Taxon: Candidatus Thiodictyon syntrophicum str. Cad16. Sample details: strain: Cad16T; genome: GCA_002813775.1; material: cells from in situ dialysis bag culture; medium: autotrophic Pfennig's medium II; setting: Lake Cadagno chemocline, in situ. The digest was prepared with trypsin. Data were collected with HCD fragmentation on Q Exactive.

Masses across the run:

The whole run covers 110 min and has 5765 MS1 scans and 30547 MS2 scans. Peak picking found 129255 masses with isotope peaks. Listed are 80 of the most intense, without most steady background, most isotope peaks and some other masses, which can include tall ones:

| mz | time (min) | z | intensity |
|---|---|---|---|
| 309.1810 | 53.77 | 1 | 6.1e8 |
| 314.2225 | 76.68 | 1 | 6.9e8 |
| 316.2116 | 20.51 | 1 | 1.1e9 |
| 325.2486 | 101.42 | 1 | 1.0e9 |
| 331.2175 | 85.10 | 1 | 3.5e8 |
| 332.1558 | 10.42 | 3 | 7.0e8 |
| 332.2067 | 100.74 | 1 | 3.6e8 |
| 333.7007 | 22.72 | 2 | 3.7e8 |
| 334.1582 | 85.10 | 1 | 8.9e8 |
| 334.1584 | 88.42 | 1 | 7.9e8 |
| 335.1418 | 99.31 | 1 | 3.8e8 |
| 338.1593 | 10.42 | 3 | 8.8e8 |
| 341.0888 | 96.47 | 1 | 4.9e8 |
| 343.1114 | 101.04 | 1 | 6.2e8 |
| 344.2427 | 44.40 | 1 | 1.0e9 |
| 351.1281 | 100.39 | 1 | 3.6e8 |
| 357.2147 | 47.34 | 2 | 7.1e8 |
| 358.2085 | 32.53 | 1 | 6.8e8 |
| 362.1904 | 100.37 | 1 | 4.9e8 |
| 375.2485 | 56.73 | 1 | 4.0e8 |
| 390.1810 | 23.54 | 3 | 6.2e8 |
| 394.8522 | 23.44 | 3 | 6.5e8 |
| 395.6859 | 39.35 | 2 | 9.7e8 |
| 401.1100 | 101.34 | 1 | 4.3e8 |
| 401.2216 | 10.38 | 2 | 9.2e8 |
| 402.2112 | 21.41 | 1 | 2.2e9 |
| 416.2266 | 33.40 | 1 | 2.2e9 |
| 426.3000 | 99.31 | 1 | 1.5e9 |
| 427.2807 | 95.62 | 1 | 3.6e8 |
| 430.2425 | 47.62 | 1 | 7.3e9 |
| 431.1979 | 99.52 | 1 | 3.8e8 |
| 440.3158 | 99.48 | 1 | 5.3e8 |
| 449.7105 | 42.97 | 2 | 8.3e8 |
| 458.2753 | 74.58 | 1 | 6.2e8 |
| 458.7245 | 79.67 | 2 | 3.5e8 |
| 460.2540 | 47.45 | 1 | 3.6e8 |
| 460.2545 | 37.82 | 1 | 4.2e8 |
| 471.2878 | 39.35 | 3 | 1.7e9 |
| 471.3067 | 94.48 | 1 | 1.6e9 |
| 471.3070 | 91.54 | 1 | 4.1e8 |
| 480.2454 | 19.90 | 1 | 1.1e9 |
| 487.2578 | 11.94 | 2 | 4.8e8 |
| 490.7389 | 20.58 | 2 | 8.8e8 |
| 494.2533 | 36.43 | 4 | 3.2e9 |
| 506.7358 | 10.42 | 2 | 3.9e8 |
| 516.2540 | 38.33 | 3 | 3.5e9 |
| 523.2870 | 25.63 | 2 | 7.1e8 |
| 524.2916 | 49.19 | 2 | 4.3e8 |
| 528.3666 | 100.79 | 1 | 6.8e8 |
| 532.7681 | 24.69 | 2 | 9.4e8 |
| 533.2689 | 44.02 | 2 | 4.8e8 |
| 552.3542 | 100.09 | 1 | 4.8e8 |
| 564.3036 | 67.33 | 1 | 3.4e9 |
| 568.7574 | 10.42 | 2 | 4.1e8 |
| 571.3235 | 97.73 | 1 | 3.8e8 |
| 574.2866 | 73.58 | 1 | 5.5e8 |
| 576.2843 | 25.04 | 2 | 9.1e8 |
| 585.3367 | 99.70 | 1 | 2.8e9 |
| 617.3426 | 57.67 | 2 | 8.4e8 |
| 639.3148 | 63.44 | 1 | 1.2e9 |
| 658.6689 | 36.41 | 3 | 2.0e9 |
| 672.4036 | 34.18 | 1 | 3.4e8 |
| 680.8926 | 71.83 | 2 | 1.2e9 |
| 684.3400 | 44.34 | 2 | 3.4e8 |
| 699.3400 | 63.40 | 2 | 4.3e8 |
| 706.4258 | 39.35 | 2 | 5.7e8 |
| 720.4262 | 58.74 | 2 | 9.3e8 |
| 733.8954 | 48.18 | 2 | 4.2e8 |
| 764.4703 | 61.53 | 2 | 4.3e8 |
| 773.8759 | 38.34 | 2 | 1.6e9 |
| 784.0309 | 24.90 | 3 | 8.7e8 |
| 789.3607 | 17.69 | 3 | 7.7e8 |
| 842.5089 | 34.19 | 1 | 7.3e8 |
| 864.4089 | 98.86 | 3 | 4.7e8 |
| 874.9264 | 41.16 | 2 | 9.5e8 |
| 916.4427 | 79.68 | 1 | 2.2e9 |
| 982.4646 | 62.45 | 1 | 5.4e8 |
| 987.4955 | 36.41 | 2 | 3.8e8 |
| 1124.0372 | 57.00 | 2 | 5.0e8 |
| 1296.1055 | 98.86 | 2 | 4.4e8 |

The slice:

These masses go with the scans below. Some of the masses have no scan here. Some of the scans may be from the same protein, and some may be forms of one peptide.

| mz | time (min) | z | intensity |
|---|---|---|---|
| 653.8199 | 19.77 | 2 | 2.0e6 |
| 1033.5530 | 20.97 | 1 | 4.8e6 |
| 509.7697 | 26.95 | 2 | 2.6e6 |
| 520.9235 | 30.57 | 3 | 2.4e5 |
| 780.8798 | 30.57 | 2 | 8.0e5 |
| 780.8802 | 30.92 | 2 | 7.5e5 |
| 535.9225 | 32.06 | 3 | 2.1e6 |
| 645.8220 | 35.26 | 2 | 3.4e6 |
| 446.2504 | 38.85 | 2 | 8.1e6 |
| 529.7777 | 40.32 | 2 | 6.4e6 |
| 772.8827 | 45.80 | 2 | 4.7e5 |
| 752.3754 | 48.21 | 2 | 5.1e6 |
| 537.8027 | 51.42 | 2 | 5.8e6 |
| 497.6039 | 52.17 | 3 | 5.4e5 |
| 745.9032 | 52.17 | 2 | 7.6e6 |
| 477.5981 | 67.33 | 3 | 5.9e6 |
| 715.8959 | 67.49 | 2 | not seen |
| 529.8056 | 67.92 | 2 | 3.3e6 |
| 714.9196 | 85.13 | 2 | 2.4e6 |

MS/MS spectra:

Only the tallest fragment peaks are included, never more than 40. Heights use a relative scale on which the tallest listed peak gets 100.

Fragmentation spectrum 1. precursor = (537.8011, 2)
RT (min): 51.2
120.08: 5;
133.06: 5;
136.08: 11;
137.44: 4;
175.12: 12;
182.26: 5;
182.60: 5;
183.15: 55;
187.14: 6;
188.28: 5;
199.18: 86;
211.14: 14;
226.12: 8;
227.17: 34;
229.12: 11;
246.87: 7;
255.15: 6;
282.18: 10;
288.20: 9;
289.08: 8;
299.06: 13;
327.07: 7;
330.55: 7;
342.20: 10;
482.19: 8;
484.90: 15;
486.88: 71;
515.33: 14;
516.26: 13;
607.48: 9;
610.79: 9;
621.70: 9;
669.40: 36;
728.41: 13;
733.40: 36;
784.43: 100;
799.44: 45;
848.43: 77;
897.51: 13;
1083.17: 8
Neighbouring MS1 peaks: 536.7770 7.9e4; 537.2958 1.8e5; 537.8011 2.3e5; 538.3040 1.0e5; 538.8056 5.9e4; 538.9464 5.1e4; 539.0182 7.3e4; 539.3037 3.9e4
Call: LLDAM[+15.9949]QVLR, 0.98
Peak annotations:
175.12	y1
199.18	a2
227.17	b2
288.20	y2
342.20	b3
515.33	y4
669.40	y6-CH4SO
733.40	y6
784.43	y7-CH4SO
848.43	y7
897.51	y8-CH4SO

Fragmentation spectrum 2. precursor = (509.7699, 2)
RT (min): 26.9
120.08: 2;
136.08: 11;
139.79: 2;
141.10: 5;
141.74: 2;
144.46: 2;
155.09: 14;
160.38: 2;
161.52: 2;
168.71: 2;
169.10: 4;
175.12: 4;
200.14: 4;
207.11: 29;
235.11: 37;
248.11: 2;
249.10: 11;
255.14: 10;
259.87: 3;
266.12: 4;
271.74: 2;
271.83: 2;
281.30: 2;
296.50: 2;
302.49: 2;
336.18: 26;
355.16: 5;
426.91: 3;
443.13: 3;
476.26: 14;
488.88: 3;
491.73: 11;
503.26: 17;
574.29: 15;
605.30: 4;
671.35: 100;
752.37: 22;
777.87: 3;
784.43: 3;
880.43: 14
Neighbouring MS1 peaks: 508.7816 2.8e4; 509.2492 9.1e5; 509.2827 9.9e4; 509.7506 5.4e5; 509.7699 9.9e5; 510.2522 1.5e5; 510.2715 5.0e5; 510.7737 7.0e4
Call: AYIPAGEAAR, 0.99
Peak annotations:
136.08	immonium Y
141.10	internal PA-CO
169.10	internal PA
175.12	y1
207.11	a2
235.11	b2
336.18	y7++
355.16	internal PAGE
503.26	y5
574.29	y6
671.35	y7
784.43	y8

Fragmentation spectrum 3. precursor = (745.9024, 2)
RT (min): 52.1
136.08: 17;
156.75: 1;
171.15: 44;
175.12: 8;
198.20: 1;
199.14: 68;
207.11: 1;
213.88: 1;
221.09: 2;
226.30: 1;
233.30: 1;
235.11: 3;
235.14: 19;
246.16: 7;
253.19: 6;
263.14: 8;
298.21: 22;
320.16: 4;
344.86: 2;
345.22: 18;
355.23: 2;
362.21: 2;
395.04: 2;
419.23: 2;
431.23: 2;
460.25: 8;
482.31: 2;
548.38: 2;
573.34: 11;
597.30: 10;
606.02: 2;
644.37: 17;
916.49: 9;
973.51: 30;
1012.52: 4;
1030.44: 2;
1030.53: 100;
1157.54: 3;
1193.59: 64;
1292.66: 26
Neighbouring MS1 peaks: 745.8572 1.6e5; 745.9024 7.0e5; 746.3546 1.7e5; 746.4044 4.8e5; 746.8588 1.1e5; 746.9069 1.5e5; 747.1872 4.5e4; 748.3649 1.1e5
Call: VVVYGGGNTALDVAR, 0.99
Peak annotations:
136.08	immonium Y
171.15	a2
175.12	y1
199.14	b2
221.09	internal YG
235.14	internal VY-CO
246.16	y2
263.14	internal VY
298.21	b3
320.16	internal VYG
345.22	y3
362.21	internal VVY
419.23	internal VVYG
460.25	y4
573.34	y5
597.30	y12++
644.37	y6
916.49	y9
973.51	y10
1012.52	y11-H2O
1030.53	y11
1193.59	y12
1292.66	y13

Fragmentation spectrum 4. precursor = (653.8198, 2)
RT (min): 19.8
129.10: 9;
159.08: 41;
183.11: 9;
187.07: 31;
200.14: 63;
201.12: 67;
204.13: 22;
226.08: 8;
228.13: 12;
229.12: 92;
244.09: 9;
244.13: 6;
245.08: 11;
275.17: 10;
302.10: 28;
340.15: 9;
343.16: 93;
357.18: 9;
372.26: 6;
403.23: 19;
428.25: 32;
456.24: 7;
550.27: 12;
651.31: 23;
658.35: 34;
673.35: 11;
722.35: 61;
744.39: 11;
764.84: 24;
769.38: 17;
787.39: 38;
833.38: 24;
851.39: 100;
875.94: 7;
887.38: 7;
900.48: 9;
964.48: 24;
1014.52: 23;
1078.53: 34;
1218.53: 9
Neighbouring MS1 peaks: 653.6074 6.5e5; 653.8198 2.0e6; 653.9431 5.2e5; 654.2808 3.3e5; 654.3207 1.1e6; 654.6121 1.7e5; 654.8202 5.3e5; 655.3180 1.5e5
Call: VENIEATM[+15.9949]QAGK, 0.99
Peak annotations:
129.10	y1-H2O
200.14	internal NI-CO
201.12	a2
204.13	y2
226.08	internal EN-H2O
228.13	internal NI
229.12	b2
244.09	internal EN
275.17	y3
343.16	b3
357.18	internal ENI
403.23	y4
428.25	a4
456.24	b4
550.27	y5
651.31	y6
658.35	y7-CH4SO
722.35	y7
787.39	y8-CH4SO
833.38	y8-H2O
851.39	y8
887.38	b8-NH3
900.48	y9-CH4SO
964.48	y9
1014.52	y10-CH4SO
1078.53	y10
Further peaks fit a co-eluting peptide: DADEGPEGDEAEAGEDKPK/3 at m/z 653.61, with b2 187.07, b3 302.10, y3 372.26, y6 673.35, y7 744.39

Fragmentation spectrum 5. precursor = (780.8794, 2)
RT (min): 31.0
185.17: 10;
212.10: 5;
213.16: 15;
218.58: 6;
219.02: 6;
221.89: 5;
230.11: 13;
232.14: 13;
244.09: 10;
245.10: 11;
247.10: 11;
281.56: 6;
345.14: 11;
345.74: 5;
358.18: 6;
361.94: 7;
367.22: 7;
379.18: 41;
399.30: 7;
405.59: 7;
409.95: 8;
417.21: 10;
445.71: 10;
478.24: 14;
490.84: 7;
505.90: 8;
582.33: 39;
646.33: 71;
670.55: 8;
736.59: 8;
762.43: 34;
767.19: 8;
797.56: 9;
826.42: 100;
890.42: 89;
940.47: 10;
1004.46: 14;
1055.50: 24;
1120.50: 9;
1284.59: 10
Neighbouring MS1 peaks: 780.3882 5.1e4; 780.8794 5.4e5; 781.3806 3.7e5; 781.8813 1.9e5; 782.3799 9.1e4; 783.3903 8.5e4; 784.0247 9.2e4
Call: VLTQDNPM[+15.9949]PAVM[+15.9949]GR, 0.99
Peak annotations:
185.17	a2
212.10	internal NP
213.16	b2
230.11	internal TQ
232.14	y2
244.09	internal QD
245.10	internal PM[+15.9949]
345.14	internal TQD
379.18	y3
445.71	y8++
478.24	y4
582.33	y6-CH4SO
646.33	y6
826.42	y8-CH4SO
890.42	y8
940.47	y9-CH4SO
1004.46	y9
1055.50	y10-CH4SO

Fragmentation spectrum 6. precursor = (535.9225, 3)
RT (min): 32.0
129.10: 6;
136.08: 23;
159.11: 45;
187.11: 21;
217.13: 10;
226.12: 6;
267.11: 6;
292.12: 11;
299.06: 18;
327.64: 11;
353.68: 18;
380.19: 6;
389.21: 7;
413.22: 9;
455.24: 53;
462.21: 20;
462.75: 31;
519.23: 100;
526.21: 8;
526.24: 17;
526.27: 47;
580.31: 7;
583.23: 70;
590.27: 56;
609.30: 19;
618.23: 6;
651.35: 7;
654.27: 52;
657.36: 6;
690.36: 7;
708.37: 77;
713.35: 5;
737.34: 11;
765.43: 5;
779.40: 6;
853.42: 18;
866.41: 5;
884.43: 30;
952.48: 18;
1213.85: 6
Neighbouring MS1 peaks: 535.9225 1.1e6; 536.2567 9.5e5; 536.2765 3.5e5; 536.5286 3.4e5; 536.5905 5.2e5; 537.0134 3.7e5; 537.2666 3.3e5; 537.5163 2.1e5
Call: VTIHEAGPFAGGM[+15.9949]M[+15.9949]R, 0.90
Peak annotations:
217.13	b4-H2O++
226.12	internal AGP
292.12	y5++
327.64	y6++
380.19	internal IHE
462.21	y4-CH4SO
519.23	y5-CH4SO
526.21	y4
580.31	b5
583.23	y5
590.27	y6-CH4SO
651.35	b6
654.27	y6
690.36	b7-H2O
708.37	b7
737.34	y7-CH4SO
952.48	b9

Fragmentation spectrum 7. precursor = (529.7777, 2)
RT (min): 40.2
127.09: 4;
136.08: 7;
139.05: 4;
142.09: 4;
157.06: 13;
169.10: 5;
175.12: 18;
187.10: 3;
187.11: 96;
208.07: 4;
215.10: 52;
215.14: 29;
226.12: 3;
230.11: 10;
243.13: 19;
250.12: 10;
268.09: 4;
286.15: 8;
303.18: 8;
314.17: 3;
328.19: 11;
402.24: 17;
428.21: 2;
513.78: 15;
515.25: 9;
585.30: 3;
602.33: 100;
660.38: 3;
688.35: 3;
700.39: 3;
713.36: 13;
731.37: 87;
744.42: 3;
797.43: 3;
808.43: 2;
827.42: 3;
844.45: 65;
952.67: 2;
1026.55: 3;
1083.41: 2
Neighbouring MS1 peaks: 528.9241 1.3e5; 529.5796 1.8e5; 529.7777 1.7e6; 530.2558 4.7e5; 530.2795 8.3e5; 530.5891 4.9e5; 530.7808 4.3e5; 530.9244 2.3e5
Call: DVLEAEVQR, 0.99
Peak annotations:
175.12	y1
187.11	a2
215.10	b2
215.14	internal LE-CO
243.13	internal LE
286.15	y2-NH3
303.18	y2
314.17	internal LEA
328.19	b3
402.24	y3
428.21	internal AEVQ
585.30	y5-NH3
602.33	y5
713.36	y6-H2O
731.37	y6
827.42	y7-NH3
844.45	y7

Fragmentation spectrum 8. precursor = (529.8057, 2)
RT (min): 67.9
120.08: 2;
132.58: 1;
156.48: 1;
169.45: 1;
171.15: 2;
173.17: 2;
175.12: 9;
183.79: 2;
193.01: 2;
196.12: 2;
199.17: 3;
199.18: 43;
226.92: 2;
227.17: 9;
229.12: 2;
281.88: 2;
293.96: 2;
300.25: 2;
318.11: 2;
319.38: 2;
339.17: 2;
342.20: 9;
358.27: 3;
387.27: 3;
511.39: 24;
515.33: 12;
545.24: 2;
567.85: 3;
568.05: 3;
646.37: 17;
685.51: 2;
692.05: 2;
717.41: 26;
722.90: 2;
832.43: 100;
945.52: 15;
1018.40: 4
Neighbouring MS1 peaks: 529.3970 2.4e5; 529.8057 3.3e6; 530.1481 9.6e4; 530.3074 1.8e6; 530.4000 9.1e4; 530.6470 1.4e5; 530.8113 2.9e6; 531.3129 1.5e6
Relative to scan 1, the neutral mass is about 15.99 Da lighter. Shared peaks include scan 1's b2, b3, y1 and y4. Moved by the same mass: that scan's y6 to 717.41, y7 to 832.43.
Call: LLDAMQVLR, 0.99
Peak annotations:
175.12	y1
199.18	a2
227.17	b2
229.12	internal LD
318.11	internal DAM
342.20	b3
387.27	y3
515.33	y4
646.37	y5
717.41	y6
832.43	y7
945.52	y8

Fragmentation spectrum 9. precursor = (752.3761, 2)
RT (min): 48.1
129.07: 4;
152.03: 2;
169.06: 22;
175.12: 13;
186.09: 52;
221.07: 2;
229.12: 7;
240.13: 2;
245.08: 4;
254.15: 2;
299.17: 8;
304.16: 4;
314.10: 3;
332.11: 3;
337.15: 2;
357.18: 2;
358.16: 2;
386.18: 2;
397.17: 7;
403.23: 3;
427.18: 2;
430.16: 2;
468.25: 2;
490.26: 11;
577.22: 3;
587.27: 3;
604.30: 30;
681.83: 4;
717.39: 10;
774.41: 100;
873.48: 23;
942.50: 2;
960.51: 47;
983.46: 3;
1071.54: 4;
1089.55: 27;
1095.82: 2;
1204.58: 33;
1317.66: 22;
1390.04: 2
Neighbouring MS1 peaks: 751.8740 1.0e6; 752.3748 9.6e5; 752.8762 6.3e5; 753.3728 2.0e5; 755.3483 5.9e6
Call: GQLDESVGINSVER with an M+1 precursor, 0.99
Peak annotations:
169.06	b2-NH3
175.12	y1
186.09	b2
229.12	internal LD
245.08	internal DE
299.17	b3
304.16	y2
314.10	internal DES-H2O
332.11	internal DES
357.18	internal QLD
358.16	internal LDE
397.17	b4-NH3
403.23	y3
490.26	y4
587.27	y5-NH3
604.30	y5
717.39	y6
774.41	y7
873.48	y8
942.50	y9-H2O
960.51	y9
1071.54	y10-H2O
1089.55	y10
1204.58	y11
1317.66	y12

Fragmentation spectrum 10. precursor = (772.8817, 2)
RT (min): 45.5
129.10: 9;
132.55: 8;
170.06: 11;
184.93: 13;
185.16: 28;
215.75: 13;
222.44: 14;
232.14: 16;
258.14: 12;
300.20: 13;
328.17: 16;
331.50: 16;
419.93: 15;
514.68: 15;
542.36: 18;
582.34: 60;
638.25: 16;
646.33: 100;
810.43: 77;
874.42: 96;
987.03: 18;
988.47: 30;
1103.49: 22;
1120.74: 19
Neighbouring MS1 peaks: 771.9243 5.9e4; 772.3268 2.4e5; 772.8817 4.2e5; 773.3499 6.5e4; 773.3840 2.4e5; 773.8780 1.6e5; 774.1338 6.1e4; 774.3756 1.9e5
Compared with scan 5, this peptide measures about 16.00 Da lighter. The peaks in common include that scan's y2 and y6. Moved by the same mass: that scan's y8 to 874.42, y9 to 988.47.
Call: VLTQDNPMPAVM[+15.9949]GR, 0.90
Peak annotations:
185.16	a2
232.14	y2
582.34	y6-CH4SO
646.33	y6
810.43	y8-CH4SO
874.42	y8
988.47	y9
1103.49	y10

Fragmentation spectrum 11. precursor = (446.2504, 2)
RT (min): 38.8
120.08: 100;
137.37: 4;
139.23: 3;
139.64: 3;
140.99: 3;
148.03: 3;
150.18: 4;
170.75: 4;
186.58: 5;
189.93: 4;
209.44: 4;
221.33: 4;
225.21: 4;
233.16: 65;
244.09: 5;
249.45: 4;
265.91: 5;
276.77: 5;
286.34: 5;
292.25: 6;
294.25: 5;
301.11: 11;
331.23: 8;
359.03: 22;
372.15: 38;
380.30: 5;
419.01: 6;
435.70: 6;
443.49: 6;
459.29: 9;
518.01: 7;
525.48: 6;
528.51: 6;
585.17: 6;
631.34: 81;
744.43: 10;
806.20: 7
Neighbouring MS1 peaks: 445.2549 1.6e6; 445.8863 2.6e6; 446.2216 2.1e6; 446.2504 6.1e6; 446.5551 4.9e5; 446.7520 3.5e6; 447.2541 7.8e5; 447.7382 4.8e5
Call: FLGDQAIK, 0.55
Peak annotations:
120.08	immonium F
233.16	a2
244.09	internal DQ
301.11	internal GDQ
331.23	y3
372.15	internal GDQA
459.29	y4
631.34	y6
744.43	y7

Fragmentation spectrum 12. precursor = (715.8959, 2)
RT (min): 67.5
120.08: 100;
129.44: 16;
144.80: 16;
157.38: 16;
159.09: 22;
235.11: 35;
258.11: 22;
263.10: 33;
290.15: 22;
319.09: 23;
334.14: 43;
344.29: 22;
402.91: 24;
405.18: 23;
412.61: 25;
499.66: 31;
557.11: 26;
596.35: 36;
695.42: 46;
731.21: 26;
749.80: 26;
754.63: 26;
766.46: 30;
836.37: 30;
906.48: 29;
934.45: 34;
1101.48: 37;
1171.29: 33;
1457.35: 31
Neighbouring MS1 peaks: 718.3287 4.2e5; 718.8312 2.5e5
Call: FDAAFLAVGAHIAK, 0.90
Peak annotations:
120.08	immonium F
235.11	a2
258.11	internal DAA
263.10	b2
290.15	internal AAF
334.14	b3
405.18	b4
596.35	y6
695.42	y7
766.46	y8

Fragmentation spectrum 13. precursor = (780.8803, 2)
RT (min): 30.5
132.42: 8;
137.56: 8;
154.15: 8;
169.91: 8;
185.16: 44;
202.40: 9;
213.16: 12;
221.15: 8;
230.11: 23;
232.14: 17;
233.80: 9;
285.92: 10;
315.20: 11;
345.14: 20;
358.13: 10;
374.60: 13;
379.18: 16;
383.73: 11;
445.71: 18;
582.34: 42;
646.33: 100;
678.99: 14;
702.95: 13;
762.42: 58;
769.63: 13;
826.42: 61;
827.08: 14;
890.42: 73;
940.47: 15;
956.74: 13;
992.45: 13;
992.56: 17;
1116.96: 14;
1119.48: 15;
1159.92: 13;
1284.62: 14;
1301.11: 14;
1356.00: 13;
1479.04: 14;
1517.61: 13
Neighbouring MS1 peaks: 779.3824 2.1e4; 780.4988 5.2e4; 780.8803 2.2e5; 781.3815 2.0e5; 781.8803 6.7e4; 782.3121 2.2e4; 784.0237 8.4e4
The same precursor as scan 5. Shared peaks include scan 5's b2, y2, y3, y6, y8 and y8++.
Call: VLTQDNPM[+15.9949]PAVM[+15.9949]GR, 0.90
Peak annotations:
185.16	a2
213.16	b2
232.14	y2
345.14	internal TQD
358.13	internal QDN
379.18	y3
445.71	y8++
582.34	y6-CH4SO
646.33	y6
826.42	y8-CH4SO
890.42	y8
940.47	y9-CH4SO
1119.48	y10

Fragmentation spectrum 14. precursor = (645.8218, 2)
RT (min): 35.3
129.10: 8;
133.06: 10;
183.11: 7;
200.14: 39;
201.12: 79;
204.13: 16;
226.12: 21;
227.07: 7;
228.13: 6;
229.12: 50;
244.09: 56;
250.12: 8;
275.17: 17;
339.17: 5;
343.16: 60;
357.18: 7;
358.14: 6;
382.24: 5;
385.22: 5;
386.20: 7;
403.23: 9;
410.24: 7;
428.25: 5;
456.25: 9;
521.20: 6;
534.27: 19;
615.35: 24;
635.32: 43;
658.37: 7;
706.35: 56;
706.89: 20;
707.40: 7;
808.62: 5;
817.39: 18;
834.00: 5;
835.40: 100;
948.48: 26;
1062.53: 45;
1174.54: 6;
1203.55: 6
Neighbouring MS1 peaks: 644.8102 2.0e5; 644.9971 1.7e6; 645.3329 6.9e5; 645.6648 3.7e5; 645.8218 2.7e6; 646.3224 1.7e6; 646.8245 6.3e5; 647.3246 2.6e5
Relative to scan 4, this peptide measures about 16.00 Da lighter. Shared peaks include scan 4's b2, b3, b4, y2, y3 and y4. Moved by the same mass: that scan's y5 to 534.27, y6 to 635.32, y7 to 706.35, y8 to 835.40, y9 to 948.48.
Call: VENIEATMQAGK, 0.99
Peak annotations:
129.10	y1-H2O
200.14	internal NI-CO
201.12	a2
204.13	y2
228.13	internal NI
229.12	b2
244.09	internal EN
275.17	y3
339.17	internal ENI-H2O
343.16	b3
357.18	internal ENI
385.22	y4-H2O
386.20	y4-NH3
403.23	y4
428.25	a4
456.25	b4
534.27	y5
635.32	y6
706.35	y7
817.39	y8-H2O
835.40	y8
948.48	y9
1062.53	y10
1174.54	y11-NH3

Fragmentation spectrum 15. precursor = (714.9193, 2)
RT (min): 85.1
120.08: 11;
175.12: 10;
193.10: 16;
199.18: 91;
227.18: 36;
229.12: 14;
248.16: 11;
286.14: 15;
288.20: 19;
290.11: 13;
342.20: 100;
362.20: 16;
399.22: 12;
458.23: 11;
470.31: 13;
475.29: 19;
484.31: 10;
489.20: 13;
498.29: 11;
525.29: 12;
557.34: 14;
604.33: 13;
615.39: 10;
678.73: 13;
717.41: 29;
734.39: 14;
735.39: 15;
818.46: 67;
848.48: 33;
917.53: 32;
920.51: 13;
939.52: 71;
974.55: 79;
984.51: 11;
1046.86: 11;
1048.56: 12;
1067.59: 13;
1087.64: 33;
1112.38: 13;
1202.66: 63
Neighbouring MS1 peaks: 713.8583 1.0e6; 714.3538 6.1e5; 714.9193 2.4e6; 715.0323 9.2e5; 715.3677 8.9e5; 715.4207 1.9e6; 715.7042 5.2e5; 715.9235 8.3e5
Call: ILDLGVTLELNTK, 0.99
Peak annotations:
199.18	a2
227.18	b2
229.12	internal LD
248.16	y2
286.14	internal DLG
342.20	b3
362.20	y3
399.22	internal LDLG
458.23	internal ELNT
475.29	y4
604.33	y5
717.41	y6
818.46	y7
917.53	y8
974.55	y9
1087.64	y10
1202.66	y11

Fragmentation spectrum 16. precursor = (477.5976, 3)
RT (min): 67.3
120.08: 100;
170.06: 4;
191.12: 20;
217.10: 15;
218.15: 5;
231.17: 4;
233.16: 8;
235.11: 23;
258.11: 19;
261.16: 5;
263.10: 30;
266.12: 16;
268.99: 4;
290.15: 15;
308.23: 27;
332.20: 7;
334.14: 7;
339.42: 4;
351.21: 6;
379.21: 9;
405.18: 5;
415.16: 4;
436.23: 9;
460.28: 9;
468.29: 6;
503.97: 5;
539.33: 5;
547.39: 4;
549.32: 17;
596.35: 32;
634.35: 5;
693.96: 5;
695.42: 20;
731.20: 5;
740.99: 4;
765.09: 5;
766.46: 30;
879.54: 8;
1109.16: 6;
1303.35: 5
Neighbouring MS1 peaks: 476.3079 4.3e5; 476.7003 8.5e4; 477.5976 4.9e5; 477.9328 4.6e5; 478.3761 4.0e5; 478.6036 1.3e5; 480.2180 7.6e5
The same neutral mass as scan 12, in a different charge state and at about the same time. Shared peaks include scan 12's b2, b3, b4, y6, y7 and y8.
Call: FDAAFLAVGAHIAK, 0.99
Peak annotations:
120.08	immonium F
218.15	y2
233.16	internal FL-CO
235.11	a2
258.11	internal DAA
261.16	internal FL
263.10	b2
266.12	internal GAH
290.15	internal AAF
332.20	internal AFL
334.14	b3
379.21	internal GAHI
405.18	b4
468.29	y4
539.33	y5
596.35	y6
695.42	y7
766.46	y8
879.54	y9

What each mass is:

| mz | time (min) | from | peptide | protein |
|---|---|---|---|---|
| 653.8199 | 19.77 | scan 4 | VENIEATM[+15.9949]QAGK | Glutamate synthase (A0A2K8U5A5) |
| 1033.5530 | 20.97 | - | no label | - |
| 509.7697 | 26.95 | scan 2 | AYIPAGEAAR | Glutamate synthase (A0A2K8U5A5) |
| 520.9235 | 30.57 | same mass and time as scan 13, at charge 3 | VLTQDNPM[+15.9949]PAVM[+15.9949]GR | Glutamate synthase (A0A2K8U5A5) |
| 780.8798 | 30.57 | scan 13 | VLTQDNPM[+15.9949]PAVM[+15.9949]GR | Glutamate synthase (A0A2K8U5A5) |
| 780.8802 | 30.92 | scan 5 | VLTQDNPM[+15.9949]PAVM[+15.9949]GR | Glutamate synthase (A0A2K8U5A5) |
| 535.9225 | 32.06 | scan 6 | VTIHEAGPFAGGM[+15.9949]M[+15.9949]R | Glutamate synthase (A0A2K8U5A5) |
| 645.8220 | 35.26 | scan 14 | VENIEATMQAGK | Glutamate synthase (A0A2K8U5A5) |
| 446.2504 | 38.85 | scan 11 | FLGDQAIK (uncertain) | Glutamate synthase (A0A2K8U5A5), if the peptide is right |
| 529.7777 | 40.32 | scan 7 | DVLEAEVQR | Glutamate synthase (A0A2K8U5A5) |
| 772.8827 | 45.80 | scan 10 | VLTQDNPMPAVM[+15.9949]GR | Glutamate synthase (A0A2K8U5A5) |
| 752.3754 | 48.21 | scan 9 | GQLDESVGINSVER with an M+1 precursor | Glutamate synthase (A0A2K8U5A5) |
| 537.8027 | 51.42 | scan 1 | LLDAM[+15.9949]QVLR | Glutamate synthase (A0A2K8U5A5) |
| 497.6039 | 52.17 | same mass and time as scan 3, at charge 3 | VVVYGGGNTALDVAR | Glutamate synthase (A0A2K8U5A5) |
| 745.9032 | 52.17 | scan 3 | VVVYGGGNTALDVAR | Glutamate synthase (A0A2K8U5A5) |
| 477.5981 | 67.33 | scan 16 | FDAAFLAVGAHIAK | Glutamate synthase (A0A2K8U5A5) |
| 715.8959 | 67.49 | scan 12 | FDAAFLAVGAHIAK | Glutamate synthase (A0A2K8U5A5) |
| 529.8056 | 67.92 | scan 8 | LLDAMQVLR | Glutamate synthase (A0A2K8U5A5) |
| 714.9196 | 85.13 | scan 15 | ILDLGVTLELNTK | Glutamate synthase (A0A2K8U5A5) |

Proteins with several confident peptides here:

- Scans 1, 2, 3, 4, 5, 6, 7, 8, 9, 10, 12, 13, 14, 15 and 16: 10 peptides of Glutamate synthase (THSYN_07090, A0A2K8U5A5, Candidatus Thiodictyon). These scans cover residues 64-77, 90-103, 150-164, 175-222, 224-242 and 256-270 of its 542 residues. Scan 11 may belong here too.